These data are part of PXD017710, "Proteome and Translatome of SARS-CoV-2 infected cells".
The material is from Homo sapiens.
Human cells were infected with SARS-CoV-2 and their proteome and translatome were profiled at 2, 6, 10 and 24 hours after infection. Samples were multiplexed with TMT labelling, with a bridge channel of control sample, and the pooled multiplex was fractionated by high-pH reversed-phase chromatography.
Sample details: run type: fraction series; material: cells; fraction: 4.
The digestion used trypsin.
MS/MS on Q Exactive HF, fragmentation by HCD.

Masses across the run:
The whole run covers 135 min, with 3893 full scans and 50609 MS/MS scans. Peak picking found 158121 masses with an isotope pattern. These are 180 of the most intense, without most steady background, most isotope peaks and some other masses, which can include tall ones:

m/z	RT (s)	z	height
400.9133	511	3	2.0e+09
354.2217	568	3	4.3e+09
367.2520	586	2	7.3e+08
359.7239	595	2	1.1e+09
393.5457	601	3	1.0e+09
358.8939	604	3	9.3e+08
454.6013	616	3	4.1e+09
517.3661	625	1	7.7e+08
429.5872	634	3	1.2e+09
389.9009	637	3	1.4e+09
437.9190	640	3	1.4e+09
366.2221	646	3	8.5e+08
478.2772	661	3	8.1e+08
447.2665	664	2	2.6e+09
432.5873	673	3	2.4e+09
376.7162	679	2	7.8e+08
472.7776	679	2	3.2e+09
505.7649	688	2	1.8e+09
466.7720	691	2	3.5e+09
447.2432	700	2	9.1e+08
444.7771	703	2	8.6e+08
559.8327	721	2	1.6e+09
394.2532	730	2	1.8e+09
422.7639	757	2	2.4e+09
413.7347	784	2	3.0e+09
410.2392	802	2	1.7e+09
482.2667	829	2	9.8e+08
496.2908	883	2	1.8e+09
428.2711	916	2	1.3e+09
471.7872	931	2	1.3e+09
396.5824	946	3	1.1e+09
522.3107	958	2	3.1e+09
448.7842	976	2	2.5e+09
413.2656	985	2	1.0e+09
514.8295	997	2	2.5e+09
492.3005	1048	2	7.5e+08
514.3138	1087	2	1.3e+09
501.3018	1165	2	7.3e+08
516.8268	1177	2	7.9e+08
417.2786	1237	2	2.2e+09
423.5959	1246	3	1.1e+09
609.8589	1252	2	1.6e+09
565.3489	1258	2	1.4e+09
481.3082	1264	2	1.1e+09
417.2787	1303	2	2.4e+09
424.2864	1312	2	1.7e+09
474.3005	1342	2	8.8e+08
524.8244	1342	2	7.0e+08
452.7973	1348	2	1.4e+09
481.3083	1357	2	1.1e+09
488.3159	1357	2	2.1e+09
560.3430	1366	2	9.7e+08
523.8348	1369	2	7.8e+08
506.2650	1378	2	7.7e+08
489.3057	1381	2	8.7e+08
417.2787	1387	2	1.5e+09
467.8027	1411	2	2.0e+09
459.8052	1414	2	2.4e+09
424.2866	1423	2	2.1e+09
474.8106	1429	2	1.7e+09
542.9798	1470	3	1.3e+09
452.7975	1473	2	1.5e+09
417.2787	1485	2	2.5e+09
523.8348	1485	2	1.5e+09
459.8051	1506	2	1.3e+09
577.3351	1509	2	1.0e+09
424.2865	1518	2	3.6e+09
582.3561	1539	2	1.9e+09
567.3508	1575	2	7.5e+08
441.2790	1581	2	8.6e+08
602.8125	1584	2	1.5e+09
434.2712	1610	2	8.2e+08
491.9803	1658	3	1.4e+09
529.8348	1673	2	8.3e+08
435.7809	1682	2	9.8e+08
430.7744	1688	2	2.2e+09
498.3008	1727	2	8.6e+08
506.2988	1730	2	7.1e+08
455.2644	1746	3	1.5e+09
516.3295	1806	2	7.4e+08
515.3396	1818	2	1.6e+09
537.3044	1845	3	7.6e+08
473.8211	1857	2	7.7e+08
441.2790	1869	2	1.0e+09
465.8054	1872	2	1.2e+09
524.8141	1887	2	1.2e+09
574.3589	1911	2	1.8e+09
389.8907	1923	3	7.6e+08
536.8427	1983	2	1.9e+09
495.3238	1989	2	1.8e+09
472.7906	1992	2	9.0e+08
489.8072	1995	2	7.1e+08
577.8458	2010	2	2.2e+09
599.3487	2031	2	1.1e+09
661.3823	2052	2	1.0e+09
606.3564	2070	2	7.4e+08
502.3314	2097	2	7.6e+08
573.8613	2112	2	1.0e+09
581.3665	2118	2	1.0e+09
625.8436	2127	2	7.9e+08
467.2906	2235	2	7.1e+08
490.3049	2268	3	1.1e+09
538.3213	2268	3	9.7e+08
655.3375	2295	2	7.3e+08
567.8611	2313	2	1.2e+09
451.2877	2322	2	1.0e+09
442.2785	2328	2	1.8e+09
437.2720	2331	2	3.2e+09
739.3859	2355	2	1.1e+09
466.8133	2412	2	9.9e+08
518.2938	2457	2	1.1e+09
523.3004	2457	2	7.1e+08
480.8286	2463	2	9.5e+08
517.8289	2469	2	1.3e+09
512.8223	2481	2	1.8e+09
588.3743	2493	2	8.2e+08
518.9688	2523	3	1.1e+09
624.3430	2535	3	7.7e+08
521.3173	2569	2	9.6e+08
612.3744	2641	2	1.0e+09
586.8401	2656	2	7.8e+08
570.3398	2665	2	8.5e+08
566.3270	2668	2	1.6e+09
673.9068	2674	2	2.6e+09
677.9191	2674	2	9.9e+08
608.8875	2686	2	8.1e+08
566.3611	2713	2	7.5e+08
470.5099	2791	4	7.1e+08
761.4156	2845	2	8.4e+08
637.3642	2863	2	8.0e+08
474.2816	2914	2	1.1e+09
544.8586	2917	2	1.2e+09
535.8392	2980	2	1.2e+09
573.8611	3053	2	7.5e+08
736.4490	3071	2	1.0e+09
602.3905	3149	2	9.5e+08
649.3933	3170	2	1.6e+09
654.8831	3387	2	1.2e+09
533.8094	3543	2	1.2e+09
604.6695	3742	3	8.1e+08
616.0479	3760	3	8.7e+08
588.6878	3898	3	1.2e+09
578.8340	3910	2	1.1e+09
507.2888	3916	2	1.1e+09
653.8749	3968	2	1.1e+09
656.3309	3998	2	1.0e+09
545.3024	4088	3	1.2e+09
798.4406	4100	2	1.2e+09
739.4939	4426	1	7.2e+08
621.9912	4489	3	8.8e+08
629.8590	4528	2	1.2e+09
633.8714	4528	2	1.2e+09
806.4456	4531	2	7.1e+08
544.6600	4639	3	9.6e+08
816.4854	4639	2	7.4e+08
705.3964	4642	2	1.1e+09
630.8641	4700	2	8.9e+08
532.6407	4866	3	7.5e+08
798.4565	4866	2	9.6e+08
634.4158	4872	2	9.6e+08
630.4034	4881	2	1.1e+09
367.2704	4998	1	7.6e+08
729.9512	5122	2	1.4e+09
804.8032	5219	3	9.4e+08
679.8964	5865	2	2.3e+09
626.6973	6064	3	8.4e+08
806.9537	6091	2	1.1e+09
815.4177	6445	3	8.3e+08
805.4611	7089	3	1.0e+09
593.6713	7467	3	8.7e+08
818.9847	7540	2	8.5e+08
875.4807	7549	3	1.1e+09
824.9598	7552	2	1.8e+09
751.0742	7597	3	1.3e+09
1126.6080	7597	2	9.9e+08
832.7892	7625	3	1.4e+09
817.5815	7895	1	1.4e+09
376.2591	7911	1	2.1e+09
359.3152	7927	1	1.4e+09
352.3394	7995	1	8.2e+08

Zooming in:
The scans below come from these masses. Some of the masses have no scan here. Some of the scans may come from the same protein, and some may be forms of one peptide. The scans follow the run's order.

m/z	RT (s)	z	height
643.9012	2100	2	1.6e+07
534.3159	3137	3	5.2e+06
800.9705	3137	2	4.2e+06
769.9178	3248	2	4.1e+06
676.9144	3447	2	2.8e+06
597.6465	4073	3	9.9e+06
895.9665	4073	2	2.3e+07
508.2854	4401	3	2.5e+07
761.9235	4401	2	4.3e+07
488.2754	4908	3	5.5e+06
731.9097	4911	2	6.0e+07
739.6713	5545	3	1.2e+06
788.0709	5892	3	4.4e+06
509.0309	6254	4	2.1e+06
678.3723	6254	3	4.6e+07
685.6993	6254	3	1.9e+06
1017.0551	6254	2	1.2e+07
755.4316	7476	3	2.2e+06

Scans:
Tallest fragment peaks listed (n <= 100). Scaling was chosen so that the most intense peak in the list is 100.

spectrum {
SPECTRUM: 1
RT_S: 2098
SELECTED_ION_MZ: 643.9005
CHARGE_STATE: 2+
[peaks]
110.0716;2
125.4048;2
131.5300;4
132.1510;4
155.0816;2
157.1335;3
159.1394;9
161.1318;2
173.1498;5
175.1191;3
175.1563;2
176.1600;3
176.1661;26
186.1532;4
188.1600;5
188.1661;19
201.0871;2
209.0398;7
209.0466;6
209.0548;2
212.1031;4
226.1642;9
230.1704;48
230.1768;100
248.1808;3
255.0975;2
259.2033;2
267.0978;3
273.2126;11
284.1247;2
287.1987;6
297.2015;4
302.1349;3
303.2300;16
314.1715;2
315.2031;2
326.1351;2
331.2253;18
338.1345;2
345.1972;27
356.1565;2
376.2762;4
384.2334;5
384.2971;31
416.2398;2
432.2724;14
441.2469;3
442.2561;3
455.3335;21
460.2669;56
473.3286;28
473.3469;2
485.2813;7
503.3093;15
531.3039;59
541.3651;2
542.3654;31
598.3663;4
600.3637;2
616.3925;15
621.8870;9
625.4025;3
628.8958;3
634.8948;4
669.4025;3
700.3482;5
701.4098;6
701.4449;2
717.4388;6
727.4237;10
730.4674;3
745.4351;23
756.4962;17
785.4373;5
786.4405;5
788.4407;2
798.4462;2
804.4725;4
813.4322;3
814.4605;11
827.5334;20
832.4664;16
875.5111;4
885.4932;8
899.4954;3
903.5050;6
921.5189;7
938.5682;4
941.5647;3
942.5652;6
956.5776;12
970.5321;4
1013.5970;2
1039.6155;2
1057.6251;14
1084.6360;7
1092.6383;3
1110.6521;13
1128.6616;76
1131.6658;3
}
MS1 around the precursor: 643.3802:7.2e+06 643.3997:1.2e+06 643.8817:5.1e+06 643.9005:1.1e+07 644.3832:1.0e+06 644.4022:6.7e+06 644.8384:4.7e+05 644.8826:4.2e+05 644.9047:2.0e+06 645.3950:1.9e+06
Interpretation: unknown

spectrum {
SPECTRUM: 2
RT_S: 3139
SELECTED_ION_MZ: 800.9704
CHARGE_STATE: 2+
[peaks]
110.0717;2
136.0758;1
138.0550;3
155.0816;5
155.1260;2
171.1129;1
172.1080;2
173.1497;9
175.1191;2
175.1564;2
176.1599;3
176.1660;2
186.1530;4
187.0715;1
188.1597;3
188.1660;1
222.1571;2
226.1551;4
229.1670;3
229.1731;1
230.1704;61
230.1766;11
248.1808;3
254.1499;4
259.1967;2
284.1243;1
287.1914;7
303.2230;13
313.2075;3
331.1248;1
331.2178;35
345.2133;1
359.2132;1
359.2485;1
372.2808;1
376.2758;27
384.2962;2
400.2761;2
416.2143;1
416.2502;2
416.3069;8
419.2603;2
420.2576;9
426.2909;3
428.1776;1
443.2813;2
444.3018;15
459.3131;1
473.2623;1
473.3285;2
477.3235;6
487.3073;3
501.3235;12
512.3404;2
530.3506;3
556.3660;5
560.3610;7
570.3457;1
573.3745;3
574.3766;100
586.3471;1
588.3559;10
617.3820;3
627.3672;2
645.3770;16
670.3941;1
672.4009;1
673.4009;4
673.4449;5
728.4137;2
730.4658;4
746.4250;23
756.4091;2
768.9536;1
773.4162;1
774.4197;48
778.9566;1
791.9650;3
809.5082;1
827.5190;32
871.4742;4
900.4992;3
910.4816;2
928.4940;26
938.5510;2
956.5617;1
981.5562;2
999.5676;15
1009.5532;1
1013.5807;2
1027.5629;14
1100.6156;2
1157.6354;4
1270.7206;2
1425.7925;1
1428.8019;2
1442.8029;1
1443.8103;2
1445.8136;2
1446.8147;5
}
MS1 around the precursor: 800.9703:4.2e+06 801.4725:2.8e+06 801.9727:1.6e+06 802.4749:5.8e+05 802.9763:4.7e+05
Interpretation: (tmt)-TIGSGEPGVPTK(tmt) (near certain)
Identified fragments: 155.08 is int. PG, 171.11 is int. IG, 187.07 is int. GE, 230.17 is cleaved tag, 254.15 is int. PGV, 284.12 is int. GEP, 303.22 is a1, 331.12 is int. GSGE, 331.22 is b1, 359.25 is y1-NH3, 376.28 is y1, 416.31 is a2, 426.29 is b2-H2O, 444.30 is b2, 459.31 is y2-H2O, 473.33 is a3, 477.32 is y2, 501.32 is b3, 556.37 is y3-H2O, 560.36 is a4, 570.35 is b4-H2O, 574.38 is y3, 588.36 is b4, 617.38 is a5, 627.37 is b5-H2O, 645.38 is b5, 673.44 is y4, 730.47 is y5, 746.43 is a6, 756.41 is b6-H2O, 774.42 is b6, 791.97 is prec-H2O 2+, 809.51 is y6-H2O, 827.52 is y6, 871.47 is b7, 900.50 is a8, 910.48 is b8-H2O, 928.49 is b8, 938.55 is y7-H2O, 956.56 is y7, 999.57 is a9, 1009.55 is b9-H2O, 1013.58 is y8, 1027.56 is b9, 1100.62 is y9, 1157.64 is y10, 1270.72 is y11

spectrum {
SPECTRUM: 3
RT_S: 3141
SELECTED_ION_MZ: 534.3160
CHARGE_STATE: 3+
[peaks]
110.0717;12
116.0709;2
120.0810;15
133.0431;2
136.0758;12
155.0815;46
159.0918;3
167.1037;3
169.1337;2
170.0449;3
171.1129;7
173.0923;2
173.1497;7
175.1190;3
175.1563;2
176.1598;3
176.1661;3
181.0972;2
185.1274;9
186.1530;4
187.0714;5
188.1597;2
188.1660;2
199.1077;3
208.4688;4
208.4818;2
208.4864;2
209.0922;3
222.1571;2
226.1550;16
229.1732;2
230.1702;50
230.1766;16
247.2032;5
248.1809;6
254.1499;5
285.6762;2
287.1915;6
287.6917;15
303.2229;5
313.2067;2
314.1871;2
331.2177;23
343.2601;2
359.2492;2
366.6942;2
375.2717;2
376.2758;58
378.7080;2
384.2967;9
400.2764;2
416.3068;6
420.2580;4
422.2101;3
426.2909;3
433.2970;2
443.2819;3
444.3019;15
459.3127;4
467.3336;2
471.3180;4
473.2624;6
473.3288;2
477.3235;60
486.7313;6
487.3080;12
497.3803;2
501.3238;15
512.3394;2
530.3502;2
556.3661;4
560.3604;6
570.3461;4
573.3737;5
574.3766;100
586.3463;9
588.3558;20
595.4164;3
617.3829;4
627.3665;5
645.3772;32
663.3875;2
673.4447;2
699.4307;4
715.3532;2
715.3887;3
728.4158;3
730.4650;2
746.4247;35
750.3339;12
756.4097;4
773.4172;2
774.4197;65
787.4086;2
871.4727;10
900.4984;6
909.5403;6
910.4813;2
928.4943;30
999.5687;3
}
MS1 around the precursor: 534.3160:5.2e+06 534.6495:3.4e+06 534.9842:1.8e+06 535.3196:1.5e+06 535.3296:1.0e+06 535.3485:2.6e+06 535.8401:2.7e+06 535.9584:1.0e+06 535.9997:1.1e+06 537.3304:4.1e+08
Same neutral mass as scan 2, at another charge and at about the same time. The peaks in common include scan 2's b6, b7, b8, y1, y2, y3, y4 and y5.
Interpretation: (tmt)-TIGSGEPGVPTK(tmt) (near certain)
Identified fragments: 155.08 is int. PG, 171.11 is int. IG, 181.10 is int. PT-H2O, 187.07 is int. GE, 199.11 is int. PT, 230.17 is cleaved tag, 254.15 is int. PGV, 287.69 is y3 2+, 303.22 is a1, 331.22 is b1, 359.25 is y1-NH3, 376.28 is y1, 416.31 is a2, 426.29 is b2-H2O, 444.30 is b2, 459.31 is y2-H2O, 473.33 is a3, 477.32 is y2, 501.32 is b3, 556.37 is y3-H2O, 560.36 is a4, 570.35 is b4-H2O, 574.38 is y3, 588.36 is b4, 617.38 is a5, 627.37 is b5-H2O, 645.38 is b5, 673.44 is y4, 730.47 is y5, 746.42 is a6, 756.41 is b6-H2O, 774.42 is b6, 871.47 is b7, 900.50 is a8, 910.48 is b8-H2O, 928.49 is b8

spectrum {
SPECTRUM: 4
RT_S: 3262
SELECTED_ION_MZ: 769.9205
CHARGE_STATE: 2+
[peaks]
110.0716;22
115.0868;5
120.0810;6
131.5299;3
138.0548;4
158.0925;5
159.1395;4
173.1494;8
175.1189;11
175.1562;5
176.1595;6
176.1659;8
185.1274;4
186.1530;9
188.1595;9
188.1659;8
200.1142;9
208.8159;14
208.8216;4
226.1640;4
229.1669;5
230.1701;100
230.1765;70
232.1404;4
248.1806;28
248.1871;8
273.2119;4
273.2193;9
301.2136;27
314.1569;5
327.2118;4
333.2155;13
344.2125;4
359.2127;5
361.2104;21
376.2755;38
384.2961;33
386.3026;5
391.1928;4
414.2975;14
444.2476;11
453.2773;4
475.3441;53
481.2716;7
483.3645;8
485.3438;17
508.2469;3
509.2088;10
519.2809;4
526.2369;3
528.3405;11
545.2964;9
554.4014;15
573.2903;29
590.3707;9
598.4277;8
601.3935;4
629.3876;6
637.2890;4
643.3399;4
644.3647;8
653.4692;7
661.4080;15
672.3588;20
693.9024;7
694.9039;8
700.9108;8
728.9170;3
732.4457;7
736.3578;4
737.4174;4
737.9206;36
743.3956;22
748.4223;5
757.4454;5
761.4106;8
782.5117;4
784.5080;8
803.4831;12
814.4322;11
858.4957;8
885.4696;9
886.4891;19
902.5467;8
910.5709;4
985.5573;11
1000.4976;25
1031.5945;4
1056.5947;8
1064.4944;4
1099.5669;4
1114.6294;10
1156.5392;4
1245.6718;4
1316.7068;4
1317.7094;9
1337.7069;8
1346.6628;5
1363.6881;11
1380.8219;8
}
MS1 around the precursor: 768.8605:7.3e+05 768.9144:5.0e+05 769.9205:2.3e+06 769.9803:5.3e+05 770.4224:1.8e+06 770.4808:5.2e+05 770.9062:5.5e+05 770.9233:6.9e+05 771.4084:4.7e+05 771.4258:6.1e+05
Interpretation: (tmt)-MM(ox)EVAAADVK(tmt) (near certain)
Identified fragments: 230.17 is cleaved tag, 333.22 is a1, 361.21 is b1, 376.28 is y1, 444.25 is b2-CH4SO, 475.34 is y2, 508.25 is b2, 573.29 is b3-CH4SO, 590.37 is y3, 637.29 is b3, 661.41 is y4, 672.36 is b4-CH4SO, 732.45 is y5, 736.36 is b4, 737.92 is prec-CH4SO 2+, 743.40 is b5-CH4SO, 761.41 is prec-NH3 2+, 803.48 is y6, 814.43 is b6-CH4SO, 885.47 is b7-CH4SO, 902.55 is y7, 1000.50 is b8-CH4SO, 1031.59 is y8, 1064.49 is b8, 1099.57 is b9-CH4SO, 1114.63 is y9-CH4SO

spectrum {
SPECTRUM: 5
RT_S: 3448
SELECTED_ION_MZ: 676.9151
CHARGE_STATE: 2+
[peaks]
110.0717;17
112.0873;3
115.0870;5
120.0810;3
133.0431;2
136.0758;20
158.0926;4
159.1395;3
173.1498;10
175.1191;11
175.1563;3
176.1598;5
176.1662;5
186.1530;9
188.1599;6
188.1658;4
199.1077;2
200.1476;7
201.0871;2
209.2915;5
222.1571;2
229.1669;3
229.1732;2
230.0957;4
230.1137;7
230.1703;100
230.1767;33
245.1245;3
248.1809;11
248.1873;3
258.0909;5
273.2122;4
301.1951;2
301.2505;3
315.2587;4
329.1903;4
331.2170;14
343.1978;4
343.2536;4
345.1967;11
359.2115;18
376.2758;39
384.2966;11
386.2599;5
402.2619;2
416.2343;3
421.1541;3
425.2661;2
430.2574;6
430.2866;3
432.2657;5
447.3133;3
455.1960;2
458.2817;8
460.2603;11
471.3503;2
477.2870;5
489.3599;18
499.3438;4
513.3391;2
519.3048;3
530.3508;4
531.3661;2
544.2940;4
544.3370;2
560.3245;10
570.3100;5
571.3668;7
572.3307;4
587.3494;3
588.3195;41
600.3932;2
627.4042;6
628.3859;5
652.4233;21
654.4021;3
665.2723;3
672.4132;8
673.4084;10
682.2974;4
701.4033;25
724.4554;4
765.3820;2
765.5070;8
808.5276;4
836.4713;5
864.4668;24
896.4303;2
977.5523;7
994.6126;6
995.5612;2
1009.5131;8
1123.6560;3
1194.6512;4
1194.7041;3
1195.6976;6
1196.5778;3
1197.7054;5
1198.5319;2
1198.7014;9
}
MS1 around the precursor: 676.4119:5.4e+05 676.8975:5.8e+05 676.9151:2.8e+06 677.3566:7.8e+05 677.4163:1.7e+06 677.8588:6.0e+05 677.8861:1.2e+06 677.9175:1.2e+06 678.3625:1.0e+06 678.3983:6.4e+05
Interpretation: (tmt)-ETQIYIK(tmt) (near certain)
Identified fragments: 136.08 is Imm-Y, 230.17 is cleaved tag, 331.22 is a1, 343.20 is int. TQI, 359.21 is b1, 376.28 is y1, 432.27 is a2, 460.26 is b2, 471.35 is y2-H2O, 489.36 is y2, 560.32 is a3, 570.31 is b3-H2O, 588.32 is b3, 652.42 is y3, 673.41 is a4, 701.40 is b4, 765.51 is y4, 836.47 is a5, 864.47 is b5, 977.55 is b6, 994.61 is y6
Likely also present: (tmt)-DLLTPC(cam)YSR, 2+, precursor 677.36. Ions: 175.12 is y1, 458.28 is b2, 571.37 is b3, 672.41 is b4, 682.30 is y5, 896.43 is y7, 1009.51 is y8

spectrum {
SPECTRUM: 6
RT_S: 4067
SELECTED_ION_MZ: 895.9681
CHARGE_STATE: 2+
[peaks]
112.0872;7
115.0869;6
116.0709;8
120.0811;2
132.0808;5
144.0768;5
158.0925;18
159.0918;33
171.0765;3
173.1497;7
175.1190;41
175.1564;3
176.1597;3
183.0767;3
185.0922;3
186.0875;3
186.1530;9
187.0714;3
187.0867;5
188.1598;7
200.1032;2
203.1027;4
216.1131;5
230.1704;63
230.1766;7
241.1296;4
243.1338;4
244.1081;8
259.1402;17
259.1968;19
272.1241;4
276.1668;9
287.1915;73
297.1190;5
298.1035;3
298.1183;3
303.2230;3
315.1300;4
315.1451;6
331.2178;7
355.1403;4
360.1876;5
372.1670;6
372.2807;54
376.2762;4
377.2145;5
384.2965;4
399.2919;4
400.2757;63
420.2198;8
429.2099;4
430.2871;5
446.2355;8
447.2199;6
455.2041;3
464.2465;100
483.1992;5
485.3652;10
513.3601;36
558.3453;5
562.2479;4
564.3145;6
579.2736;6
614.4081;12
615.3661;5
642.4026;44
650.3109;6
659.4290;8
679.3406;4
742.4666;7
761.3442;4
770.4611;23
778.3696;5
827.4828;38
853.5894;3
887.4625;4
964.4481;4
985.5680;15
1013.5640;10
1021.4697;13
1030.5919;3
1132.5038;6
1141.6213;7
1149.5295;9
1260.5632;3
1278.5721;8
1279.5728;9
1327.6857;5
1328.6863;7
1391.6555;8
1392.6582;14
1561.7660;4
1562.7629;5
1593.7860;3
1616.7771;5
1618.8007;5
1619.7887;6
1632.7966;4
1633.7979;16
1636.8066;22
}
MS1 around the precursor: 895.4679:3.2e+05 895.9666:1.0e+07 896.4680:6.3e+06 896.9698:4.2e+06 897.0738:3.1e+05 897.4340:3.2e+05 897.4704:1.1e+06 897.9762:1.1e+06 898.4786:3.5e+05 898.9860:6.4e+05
Interpretation: (tmt)-GILEQGWQADSTTR (near certain)
Identified fragments: 112.09 is Imm-R-NH3, 158.09 is y1-NH3, 159.09 is Imm-W, 175.12 is y1, 185.09 is int. TT-H2O, 186.09 is int. QG, 187.07 is int. AD, 200.10 is int. QA, 203.10 is int. TT, 216.11 is int. GW-CO, 230.17 is cleaved tag, 243.13 is int. LE, 244.11 is int. GW, 259.14 is y2-NH3, 259.20 is a1, 276.17 is y2, 287.19 is b1, 297.12 is int. EQG-H2O, 315.13 is int. EQG, 315.15 is int. WQ, 360.19 is y3-NH3, 372.17 is int. QGW, 372.28 is a2, 377.21 is y3, 400.28 is b2, 446.24 is y4-H2O, 447.22 is y4-NH3, 464.25 is y4, 485.37 is a3, 513.36 is b3, 562.25 is y5-NH3, 579.27 is y5, 614.41 is a4, 642.40 is b4, 650.31 is y6, 742.47 is a5, 761.34 is y7-NH3, 770.46 is b5, 778.37 is y7, 827.48 is b6, 964.45 is y8, 985.57 is a7, 1013.56 is b7, 1021.47 is y9, 1132.50 is y10-NH3, 1141.62 is b8, 1149.53 is y10, 1260.56 is y11-H2O, 1278.57 is y11, 1279.57 is y11 isotope, 1327.69 is b10, 1328.69 is b10 isotope, 1391.66 is y12, 1392.66 is y12 isotope

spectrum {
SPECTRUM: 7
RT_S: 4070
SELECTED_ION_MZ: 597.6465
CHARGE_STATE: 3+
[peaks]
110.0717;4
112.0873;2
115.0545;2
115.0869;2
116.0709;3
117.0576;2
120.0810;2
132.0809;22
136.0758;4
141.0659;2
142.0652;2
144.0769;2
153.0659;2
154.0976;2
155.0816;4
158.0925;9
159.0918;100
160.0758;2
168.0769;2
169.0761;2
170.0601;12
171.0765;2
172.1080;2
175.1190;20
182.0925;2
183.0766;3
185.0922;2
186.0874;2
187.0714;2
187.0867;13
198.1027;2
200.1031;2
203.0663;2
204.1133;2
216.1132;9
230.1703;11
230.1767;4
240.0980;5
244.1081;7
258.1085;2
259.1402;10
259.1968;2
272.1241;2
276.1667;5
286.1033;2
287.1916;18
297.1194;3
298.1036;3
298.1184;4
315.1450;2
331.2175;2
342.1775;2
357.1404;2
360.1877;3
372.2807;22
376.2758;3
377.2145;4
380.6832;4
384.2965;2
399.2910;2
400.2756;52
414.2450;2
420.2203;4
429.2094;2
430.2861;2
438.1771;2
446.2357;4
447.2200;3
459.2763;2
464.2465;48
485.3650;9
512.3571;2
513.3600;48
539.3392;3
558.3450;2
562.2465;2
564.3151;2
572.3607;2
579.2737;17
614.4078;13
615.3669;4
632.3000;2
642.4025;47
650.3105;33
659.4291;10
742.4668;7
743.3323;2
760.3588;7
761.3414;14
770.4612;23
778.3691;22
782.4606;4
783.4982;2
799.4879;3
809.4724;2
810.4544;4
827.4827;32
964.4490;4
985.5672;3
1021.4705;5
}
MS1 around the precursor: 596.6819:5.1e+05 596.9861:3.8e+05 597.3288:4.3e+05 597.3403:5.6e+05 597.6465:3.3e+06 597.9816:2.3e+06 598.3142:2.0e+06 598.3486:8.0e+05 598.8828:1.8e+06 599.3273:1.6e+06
Same neutral mass as scan 6, in a different charge state and at about the same time. Shared peaks include scan 6's y2, y3, y4, y5, y6, y7, y8 and y9.
Interpretation: (tmt)-GILEQGWQADSTTR (near certain)
Identified fragments: 112.09 is Imm-R-NH3, 158.09 is y1-NH3, 159.09 is Imm-W, 172.11 is int. QA-CO, 175.12 is y1, 186.09 is int. QG, 187.07 is int. AD, 200.10 is int. QA, 203.07 is int. DS, 216.11 is int. GW-CO, 230.17 is cleaved tag, 240.10 is int. EQ-H2O, 244.11 is int. GW, 258.11 is int. EQ, 259.14 is y2-NH3, 259.20 is a1, 276.17 is y2, 287.19 is b1, 315.15 is int. WQ, 360.19 is y3-NH3, 372.28 is a2, 377.21 is y3, 380.68 is y7-H2O 2+, 400.28 is b2, 446.24 is y4-H2O, 447.22 is y4-NH3, 464.25 is y4, 485.37 is a3, 513.36 is b3, 562.25 is y5-NH3, 579.27 is y5, 614.41 is a4, 632.30 is y6-H2O, 642.40 is b4, 650.31 is y6, 742.47 is a5, 760.36 is y7-H2O, 761.34 is y7-NH3, 770.46 is b5, 778.37 is y7, 799.49 is a6, 809.47 is b6-H2O, 810.45 is b6-NH3, 827.48 is b6, 964.45 is y8, 1021.47 is y9

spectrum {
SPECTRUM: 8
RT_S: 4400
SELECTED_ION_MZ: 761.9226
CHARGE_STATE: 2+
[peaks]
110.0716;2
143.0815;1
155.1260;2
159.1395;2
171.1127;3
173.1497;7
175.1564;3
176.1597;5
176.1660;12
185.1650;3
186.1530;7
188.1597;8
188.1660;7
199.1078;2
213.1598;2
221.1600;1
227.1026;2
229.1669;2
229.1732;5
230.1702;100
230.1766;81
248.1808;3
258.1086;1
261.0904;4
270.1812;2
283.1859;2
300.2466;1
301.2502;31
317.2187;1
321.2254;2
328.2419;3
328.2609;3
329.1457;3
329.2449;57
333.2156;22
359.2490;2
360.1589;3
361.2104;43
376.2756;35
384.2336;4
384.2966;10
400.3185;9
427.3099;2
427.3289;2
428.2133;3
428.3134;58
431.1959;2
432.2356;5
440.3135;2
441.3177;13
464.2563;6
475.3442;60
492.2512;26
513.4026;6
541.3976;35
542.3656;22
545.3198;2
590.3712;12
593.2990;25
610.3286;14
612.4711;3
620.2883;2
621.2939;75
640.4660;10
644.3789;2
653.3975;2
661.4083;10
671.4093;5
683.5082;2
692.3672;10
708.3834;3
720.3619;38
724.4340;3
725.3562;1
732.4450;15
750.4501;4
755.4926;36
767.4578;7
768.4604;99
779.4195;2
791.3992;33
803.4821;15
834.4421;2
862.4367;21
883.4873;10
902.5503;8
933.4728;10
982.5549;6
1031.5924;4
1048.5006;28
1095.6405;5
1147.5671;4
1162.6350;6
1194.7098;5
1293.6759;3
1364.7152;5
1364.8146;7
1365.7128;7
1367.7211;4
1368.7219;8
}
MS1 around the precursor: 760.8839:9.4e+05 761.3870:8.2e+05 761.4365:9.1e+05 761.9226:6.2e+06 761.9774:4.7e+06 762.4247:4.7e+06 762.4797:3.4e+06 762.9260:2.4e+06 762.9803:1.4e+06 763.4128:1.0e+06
Against scan 4, this peptide measures about 16.00 Da lighter. The peaks in common include that scan's y1, y2, y3, y4, y5, y6, y7 and y8. Moved by the same mass: that scan's b2 to 492.25, b3 to 621.29, b4 to 720.36, b8 to 1048.50.
Interpretation: (tmt)-MMEVAAADVK(tmt) (near certain)
Identified fragments: 230.17 is cleaved tag, 258.11 is int. AAD, 329.15 is int. AAAD, 333.22 is a1, 359.25 is y1-NH3, 360.16 is int. MEV, 361.21 is b1, 376.28 is y1, 431.20 is int. MEVA, 464.26 is a2, 475.34 is y2, 492.25 is b2, 590.37 is y3, 593.30 is a3, 621.29 is b3, 644.38 is y4-NH3, 661.41 is y4, 692.37 is a4, 720.36 is b4, 732.45 is y5, 791.40 is b5, 803.48 is y6, 834.44 is a6, 862.44 is b6, 902.55 is y7, 933.47 is b7, 1031.59 is y8, 1048.50 is b8, 1147.57 is b9, 1162.64 is y9

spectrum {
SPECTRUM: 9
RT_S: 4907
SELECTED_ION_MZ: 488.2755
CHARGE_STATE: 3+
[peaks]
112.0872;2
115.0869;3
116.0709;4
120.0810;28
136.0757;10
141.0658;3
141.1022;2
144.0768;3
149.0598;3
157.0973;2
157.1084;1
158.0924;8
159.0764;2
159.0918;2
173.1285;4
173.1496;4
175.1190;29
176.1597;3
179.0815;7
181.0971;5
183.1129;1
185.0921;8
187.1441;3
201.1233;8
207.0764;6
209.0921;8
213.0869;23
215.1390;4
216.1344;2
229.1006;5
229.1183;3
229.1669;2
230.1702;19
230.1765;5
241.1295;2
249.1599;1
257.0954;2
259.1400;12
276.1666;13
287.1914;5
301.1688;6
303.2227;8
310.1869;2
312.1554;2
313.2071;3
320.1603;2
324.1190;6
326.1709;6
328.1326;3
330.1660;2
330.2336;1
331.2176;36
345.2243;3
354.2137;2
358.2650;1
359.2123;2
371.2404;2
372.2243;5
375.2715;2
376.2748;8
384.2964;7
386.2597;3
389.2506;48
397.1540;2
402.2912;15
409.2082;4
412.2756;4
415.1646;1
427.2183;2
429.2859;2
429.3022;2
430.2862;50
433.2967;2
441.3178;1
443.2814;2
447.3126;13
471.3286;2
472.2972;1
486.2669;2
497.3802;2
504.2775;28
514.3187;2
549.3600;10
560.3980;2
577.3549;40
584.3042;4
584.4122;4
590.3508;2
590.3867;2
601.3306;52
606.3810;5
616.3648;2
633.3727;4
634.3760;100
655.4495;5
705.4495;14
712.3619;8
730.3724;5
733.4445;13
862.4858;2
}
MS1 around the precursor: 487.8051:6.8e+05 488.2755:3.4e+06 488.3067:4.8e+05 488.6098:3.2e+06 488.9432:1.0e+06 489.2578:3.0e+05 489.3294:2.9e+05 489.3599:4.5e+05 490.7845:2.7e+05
Interpretation: (tmt)-TVFGVEPDLTR (near certain)
Identified fragments: 112.09 is Imm-R-NH3, 120.08 is Imm-F, 157.10 is int. GV, 157.11 is y1-H2O, 158.09 is y1-NH3, 175.12 is y1, 185.09 is int. PD-CO, 187.14 is int. LT-CO, 201.12 is int. VE-CO, 213.09 is int. PD, 215.14 is int. LT, 229.12 is int. VE, 230.17 is cleaved tag, 259.14 is y2-NH3, 276.17 is y2, 301.17 is y5 2+, 303.22 is a1, 312.16 is int. DLT-H2O, 326.17 is int. VEP, 330.17 is int. DLT, 331.22 is b1, 371.24 is y3-H2O, 372.22 is y3-NH3, 389.25 is y3, 402.29 is a2, 412.28 is b2-H2O, 427.22 is int. PDLT, 430.29 is b2, 486.27 is y4-H2O, 504.28 is y4, 549.36 is a3, 577.35 is b3, 584.30 is y5-NH3, 601.33 is y5, 606.38 is a4, 616.36 is b4-H2O, 634.38 is b4, 705.45 is a5, 712.36 is y6-H2O, 730.37 is y6, 733.44 is b5, 862.49 is b6

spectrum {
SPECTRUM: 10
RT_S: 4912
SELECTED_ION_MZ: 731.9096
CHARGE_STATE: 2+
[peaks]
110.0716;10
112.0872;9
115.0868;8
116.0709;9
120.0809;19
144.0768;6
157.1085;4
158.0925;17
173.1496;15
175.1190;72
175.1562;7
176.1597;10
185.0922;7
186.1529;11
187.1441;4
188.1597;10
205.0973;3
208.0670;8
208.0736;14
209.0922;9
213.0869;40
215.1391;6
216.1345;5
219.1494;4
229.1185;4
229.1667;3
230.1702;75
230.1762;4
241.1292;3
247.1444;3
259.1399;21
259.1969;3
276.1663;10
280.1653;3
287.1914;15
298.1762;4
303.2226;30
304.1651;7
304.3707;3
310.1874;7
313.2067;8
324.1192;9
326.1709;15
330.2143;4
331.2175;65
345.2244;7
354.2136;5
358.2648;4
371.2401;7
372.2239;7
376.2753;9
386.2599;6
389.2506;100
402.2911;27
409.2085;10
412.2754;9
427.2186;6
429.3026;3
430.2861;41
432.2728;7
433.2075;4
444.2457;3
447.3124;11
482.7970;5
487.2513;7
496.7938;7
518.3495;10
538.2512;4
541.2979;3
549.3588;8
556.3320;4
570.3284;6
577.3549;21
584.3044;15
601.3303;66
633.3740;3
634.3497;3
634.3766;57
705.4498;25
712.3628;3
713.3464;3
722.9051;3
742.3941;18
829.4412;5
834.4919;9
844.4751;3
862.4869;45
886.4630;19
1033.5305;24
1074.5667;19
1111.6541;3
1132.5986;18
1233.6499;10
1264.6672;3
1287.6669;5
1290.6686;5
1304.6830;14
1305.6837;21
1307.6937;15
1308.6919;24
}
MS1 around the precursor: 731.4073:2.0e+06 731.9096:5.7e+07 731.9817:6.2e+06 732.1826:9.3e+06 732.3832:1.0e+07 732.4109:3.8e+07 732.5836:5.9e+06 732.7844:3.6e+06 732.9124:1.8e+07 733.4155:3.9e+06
The same neutral mass as scan 9, in a different charge state and at about the same time. The peaks in common include that scan's b2, b3, b4, b6, y1, y2, y3 and y5.
Interpretation: (tmt)-TVFGVEPDLTR (near certain)
Identified fragments: 112.09 is Imm-R-NH3, 120.08 is Imm-F, 157.11 is y1-H2O, 158.09 is y1-NH3, 175.12 is y1, 185.09 is int. PD-CO, 187.14 is int. LT-CO, 205.10 is int. FG, 213.09 is int. PD, 215.14 is int. LT, 219.15 is int. VF-CO, 229.12 is int. VE, 230.17 is cleaved tag, 247.14 is int. VF, 259.14 is y2-NH3, 276.17 is y2, 303.22 is a1, 304.17 is int. VFG, 326.17 is int. VEP, 331.22 is b1, 371.24 is y3-H2O, 372.22 is y3-NH3, 389.25 is y3, 402.29 is a2, 412.28 is b2-H2O, 427.22 is int. PDLT, 430.29 is b2, 433.21 is int. FGVE, 487.25 is y4-NH3, 549.36 is a3, 577.35 is b3, 584.30 is y5-NH3, 601.33 is y5, 634.38 is b4, 712.36 is y6-H2O, 713.35 is y6-NH3, 722.91 is prec-H2O 2+, 829.44 is y7, 834.49 is a6, 844.48 is b6-H2O, 862.49 is b6, 886.46 is y8, 1033.53 is y9, 1074.57 is b8, 1132.60 is y10

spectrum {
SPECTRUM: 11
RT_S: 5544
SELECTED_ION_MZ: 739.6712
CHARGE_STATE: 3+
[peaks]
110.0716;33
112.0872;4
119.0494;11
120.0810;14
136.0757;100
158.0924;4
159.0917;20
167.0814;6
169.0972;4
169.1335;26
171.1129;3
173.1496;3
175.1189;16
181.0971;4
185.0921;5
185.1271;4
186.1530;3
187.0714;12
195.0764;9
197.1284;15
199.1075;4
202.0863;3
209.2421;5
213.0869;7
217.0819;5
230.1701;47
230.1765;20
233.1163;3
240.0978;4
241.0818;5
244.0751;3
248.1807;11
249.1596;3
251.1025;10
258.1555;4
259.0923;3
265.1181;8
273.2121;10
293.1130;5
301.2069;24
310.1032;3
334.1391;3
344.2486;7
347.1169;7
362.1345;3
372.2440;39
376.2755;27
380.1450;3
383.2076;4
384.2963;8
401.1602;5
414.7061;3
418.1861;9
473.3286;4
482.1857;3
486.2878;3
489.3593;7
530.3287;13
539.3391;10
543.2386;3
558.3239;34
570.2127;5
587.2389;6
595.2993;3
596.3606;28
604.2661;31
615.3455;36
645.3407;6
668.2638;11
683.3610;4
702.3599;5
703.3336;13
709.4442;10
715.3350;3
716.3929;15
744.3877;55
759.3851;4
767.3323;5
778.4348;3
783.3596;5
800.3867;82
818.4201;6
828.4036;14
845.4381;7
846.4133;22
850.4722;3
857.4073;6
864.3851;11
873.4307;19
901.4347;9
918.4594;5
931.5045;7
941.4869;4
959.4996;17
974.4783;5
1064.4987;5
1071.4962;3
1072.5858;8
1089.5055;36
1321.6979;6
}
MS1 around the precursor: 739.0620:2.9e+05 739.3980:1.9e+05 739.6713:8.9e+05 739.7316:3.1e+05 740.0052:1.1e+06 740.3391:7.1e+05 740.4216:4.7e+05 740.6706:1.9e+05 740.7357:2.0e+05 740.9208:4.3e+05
Interpretation: (tmt)-AAWGEETDYTPVWC(cam)M(ox)R (near certain)
Identified fragments: 112.09 is Imm-R-NH3, 136.08 is Imm-Y, 158.09 is y1-NH3, 159.09 is Imm-W, 175.12 is y1, 230.17 is cleaved tag, 258.16 is y2-CH4SO, 273.21 is a1, 301.21 is b1, 344.25 is a2, 362.13 is int. TDY-H2O, 372.24 is b2, 380.15 is int. TDY, 383.21 is int. PVW, 418.19 is y3-CH4SO, 482.19 is y3, 530.33 is a3, 543.24 is int. PVWC(cam), 558.32 is b3, 604.27 is y4-CH4SO, 615.35 is b4, 668.26 is y4, 703.33 is y5-CH4SO, 716.39 is a5, 744.39 is b5, 767.33 is y5, 800.39 is y6-CH4SO, 845.44 is a6, 864.39 is y6, 873.43 is b6, 901.43 is y7-CH4SO, 974.48 is b7, 1064.50 is y8-CH4SO, 1071.50 is b8-H2O, 1089.51 is b8

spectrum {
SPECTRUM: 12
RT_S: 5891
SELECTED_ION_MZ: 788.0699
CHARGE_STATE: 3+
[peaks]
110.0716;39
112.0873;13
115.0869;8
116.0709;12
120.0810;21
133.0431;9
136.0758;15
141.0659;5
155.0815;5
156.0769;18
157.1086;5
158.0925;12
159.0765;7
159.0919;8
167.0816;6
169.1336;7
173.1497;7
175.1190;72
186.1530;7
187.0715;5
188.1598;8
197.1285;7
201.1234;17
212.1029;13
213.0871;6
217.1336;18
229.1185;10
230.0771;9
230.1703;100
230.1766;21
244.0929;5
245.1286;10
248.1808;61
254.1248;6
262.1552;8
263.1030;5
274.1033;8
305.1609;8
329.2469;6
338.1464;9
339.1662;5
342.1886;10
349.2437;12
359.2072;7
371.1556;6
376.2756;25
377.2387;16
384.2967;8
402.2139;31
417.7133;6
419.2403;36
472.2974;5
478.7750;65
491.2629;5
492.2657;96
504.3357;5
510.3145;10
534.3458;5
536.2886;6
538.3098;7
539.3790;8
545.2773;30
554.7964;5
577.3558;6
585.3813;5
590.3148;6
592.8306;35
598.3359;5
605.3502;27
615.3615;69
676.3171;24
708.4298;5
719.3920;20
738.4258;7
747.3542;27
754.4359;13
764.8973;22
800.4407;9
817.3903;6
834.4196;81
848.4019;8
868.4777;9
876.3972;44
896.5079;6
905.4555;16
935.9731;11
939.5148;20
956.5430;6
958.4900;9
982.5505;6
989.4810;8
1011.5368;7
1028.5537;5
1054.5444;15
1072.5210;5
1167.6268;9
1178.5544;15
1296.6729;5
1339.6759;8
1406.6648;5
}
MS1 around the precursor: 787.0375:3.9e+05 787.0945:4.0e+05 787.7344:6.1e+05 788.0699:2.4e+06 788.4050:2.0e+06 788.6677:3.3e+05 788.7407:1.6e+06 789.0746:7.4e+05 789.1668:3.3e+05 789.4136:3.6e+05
Interpretation: (tmt)-FDINDATGDLDANRPVPFR (near certain)
Identified fragments: 112.09 is Imm-R-NH3, 120.08 is Imm-F, 141.07 is int. TG-H2O, 157.11 is y1-H2O, 158.09 is y1-NH3, 159.08 is int. TG, 169.13 is int. PV-CO, 175.12 is y1, 187.07 is int. DA, 197.13 is int. PV, 201.12 is int. DI-CO, 217.13 is int. PF-CO, 229.12 is int. DI, 230.08 is int. ND, 230.17 is cleaved tag, 245.13 is int. PF, 274.10 is int. TGD, 305.16 is y2-NH3, 342.19 is int. ANR, 349.24 is a1, 377.24 is b1, 402.21 is y3-NH3, 419.24 is y3, 478.78 is y8 2+, 492.27 is b2, 536.29 is y9 2+, 577.36 is a3, 592.83 is y10 2+, 598.34 is y5-NH3, 605.35 is b3, 615.36 is y5, 719.39 is b4, 754.44 is y6-NH3, 764.90 is y14 2+, 817.39 is b5-NH3, 834.42 is b5, 868.48 is y7-NH3, 905.46 is b6, 935.97 is y17 2+, 939.51 is y8-NH3, 956.54 is y8, 989.48 is b7-NH3, 1054.54 is y9-NH3, 1167.63 is y10-NH3, 1178.55 is b9, 1339.68 is y12-NH3, 1406.66 is b11

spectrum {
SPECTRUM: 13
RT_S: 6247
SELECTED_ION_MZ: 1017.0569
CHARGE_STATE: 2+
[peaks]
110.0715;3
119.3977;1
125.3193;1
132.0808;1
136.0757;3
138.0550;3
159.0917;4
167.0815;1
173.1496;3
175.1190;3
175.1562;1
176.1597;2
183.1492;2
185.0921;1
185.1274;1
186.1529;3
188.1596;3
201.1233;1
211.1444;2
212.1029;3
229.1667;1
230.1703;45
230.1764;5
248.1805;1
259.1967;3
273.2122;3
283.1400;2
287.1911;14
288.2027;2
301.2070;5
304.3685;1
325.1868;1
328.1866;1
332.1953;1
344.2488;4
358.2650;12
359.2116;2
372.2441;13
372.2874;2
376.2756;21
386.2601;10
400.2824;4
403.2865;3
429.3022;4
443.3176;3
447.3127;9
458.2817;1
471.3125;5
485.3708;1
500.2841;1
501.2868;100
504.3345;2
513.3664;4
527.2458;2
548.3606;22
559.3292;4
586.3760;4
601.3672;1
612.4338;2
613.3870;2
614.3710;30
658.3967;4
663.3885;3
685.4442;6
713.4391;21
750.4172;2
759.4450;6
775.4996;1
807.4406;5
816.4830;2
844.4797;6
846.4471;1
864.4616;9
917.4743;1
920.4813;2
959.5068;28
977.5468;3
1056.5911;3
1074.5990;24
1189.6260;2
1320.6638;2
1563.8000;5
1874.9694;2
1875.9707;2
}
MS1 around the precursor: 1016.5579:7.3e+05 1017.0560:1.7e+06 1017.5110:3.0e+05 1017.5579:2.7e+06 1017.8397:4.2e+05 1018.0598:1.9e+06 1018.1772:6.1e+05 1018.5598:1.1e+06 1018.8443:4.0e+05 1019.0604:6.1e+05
Interpretation: (tmt)-GVDIVMDPLGGSDTAK(tmt) (near certain)
Identified fragments: 183.15 is int. PL-CO, 211.14 is int. PL, 230.17 is cleaved tag, 259.20 is a1, 287.19 is b1, 325.19 is int. PLGG, 328.19 is int. VDI, 358.27 is a2, 376.28 is y1, 386.26 is b2, 429.30 is y2-H2O, 447.31 is y2, 501.29 is b3, 527.25 is int. PLGGSD, 548.36 is y3, 586.38 is a4, 614.37 is b4, 663.39 is y4, 685.44 is a5, 713.44 is b5, 750.42 is y5, 807.44 is y6, 816.48 is a6, 844.48 is b6, 846.45 is y7-H2O, 864.46 is y7, 959.51 is b7, 977.55 is y8, 1056.59 is y9-H2O, 1074.60 is y9, 1189.63 is y10, 1320.66 is y11

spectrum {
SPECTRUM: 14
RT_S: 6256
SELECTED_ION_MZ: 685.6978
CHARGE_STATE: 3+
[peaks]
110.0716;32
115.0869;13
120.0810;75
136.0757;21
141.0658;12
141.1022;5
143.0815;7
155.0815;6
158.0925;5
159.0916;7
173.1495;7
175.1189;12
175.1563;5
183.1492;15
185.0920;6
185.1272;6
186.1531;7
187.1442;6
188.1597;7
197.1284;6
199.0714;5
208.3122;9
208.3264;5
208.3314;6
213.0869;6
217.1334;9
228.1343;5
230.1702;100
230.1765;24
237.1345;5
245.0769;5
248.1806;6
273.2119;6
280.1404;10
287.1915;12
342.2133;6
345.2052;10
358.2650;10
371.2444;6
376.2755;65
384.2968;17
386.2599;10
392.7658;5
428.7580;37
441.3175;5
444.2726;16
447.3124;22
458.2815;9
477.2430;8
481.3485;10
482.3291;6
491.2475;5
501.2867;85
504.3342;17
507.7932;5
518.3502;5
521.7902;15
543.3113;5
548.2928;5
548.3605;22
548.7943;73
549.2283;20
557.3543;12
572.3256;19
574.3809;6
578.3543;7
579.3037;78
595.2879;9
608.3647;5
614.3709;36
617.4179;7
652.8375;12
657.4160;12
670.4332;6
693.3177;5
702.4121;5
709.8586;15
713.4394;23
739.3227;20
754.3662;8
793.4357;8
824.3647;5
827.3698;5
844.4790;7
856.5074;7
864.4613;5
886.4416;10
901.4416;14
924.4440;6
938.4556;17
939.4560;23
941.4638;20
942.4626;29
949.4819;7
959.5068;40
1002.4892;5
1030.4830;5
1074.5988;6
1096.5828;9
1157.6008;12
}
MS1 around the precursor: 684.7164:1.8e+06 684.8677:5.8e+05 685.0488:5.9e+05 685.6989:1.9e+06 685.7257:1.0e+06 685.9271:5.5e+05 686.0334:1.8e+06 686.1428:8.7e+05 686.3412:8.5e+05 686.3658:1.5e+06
Compared with scan 13, this peptide measures about 21.97 Da heavier. Recurring here: scan 13's b3, b4, b5, b6, b7, y1, y2 and y3. Shifted by that mass: scan 13's y7 to 886.44, y9 to 1096.58.
Interpretation: (tmt)-GVDIVMDPLGGSDTAK(tmt) and a sodium ion in place of a proton (+21.982 Da), position not fixed by the fragments (very likely)
Identified fragments: 228.13 is int. LGG, 230.17 is cleaved tag, 287.19 is b1, 358.27 is a2, 376.28 is y1, 386.26 is b2, 447.31 is y2, 501.29 is b3, 548.36 is y3, 548.79 is y9 2+, 549.23 is int. PLGGSD(na), 614.37 is b4, 713.44 is b5, 844.48 is b6, 886.44 is y7, 959.51 is b7, 1096.58 is y9

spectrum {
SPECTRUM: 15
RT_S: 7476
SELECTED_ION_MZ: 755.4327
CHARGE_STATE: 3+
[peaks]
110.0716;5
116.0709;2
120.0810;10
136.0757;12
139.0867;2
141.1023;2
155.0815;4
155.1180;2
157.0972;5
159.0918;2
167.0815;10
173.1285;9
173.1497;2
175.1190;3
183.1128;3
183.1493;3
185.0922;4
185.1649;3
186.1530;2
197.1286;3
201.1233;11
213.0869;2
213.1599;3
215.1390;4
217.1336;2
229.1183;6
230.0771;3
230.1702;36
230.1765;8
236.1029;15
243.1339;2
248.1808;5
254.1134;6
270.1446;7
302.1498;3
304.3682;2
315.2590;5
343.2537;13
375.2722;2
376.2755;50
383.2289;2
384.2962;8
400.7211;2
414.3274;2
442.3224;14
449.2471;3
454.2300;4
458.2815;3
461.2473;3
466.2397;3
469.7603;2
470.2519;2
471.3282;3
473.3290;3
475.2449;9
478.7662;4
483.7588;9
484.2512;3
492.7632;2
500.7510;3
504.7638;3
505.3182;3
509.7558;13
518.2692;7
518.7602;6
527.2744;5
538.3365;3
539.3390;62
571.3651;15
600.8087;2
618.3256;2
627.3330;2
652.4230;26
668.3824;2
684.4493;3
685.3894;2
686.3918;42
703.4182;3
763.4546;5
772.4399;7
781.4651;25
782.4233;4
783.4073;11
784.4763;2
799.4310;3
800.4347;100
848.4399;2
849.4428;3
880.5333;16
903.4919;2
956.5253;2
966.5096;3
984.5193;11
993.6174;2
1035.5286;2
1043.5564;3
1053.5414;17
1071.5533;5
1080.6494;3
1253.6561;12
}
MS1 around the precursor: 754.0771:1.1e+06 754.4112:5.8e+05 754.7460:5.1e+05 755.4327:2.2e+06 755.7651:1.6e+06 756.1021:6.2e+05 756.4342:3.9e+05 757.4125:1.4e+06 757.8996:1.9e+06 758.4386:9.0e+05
Interpretation: (tmt)-LVEDNPSSLSLVEIYK(tmt) (near certain)
Identified fragments: 136.08 is Imm-Y, 157.10 is int. PS-CO, 167.08 is int. PS-H2O, 173.13 is int. SL-CO, 183.11 is int. SL-H2O, 185.09 is int. PS, 185.16 is int. LV-CO, 201.12 is int. SL, 213.16 is int. LV, 215.14 is int. EI-CO, 229.12 is int. VE, 230.08 is int. DN, 230.17 is cleaved tag, 243.13 is int. EI, 315.26 is a1, 343.25 is b1, 376.28 is y1, 414.33 is a2, 442.32 is b2, 539.34 is y2, 571.37 is b3, 652.42 is y3, 668.38 is b4-H2O, 686.39 is b4, 763.45 is y4-H2O, 772.44 is a5, 781.47 is y4, 782.42 is b5-H2O, 783.41 is b5-NH3, 800.43 is b5, 880.53 is y5, 956.53 is a7, 966.51 is b7-H2O, 984.52 is b7, 993.62 is y6, 1043.56 is a8, 1053.54 is b8-H2O, 1071.55 is b8, 1080.65 is y7, 1253.66 is b10-H2O

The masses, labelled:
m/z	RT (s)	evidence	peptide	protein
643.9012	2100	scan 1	unassigned	-
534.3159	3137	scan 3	(tmt)-TIGSGEPGVPTK(tmt)	RBM26
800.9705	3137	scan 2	(tmt)-TIGSGEPGVPTK(tmt)	RBM26
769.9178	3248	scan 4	(tmt)-MM(ox)EVAAADVK(tmt)	CNDP2
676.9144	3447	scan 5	(tmt)-ETQIYIK(tmt)	TRRAP
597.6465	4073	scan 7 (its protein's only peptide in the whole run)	(tmt)-GILEQGWQADSTTR	COPS8 (rests on one peptide)
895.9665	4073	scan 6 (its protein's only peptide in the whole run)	(tmt)-GILEQGWQADSTTR	COPS8 (rests on one peptide)
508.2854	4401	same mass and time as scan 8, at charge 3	(tmt)-MMEVAAADVK(tmt)	CNDP2
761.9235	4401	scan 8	(tmt)-MMEVAAADVK(tmt)	CNDP2
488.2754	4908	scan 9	(tmt)-TVFGVEPDLTR	CNDP2
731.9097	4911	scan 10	(tmt)-TVFGVEPDLTR	CNDP2
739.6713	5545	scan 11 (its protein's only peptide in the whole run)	(tmt)-AAWGEETDYTPVWC(cam)M(ox)R	UROD (rests on one peptide)
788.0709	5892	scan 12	(tmt)-FDINDATGDLDANRPVPFR	TRRAP
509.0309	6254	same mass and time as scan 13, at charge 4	(tmt)-GVDIVMDPLGGSDTAK(tmt)	VAT1
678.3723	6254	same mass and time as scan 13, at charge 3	(tmt)-GVDIVMDPLGGSDTAK(tmt)	VAT1
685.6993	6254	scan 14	(tmt)-GVDIVMDPLGGSDTAK(tmt) with a sodium ion in place of a proton (+21.982 Da) (unlocalised)	VAT1
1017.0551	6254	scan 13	(tmt)-GVDIVMDPLGGSDTAK(tmt)	VAT1
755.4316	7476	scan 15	(tmt)-LVEDNPSSLSLVEIYK(tmt)	TRRAP

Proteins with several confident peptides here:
- Scans 4, 8, 9 and 10: 2 peptides of Cytosolic non-specific dipeptidase (CNDP2, Q96KP4). These scans cover residues 44-53 and 403-413 of its 475 residues.
- Scans 5, 12 and 15: 3 peptides of Transformation/transcription domain-associated protein (TRRAP, Q9Y4A5). These scans cover residues 585-591, 3583-3598 and 3712-3730 of its 3859 residues.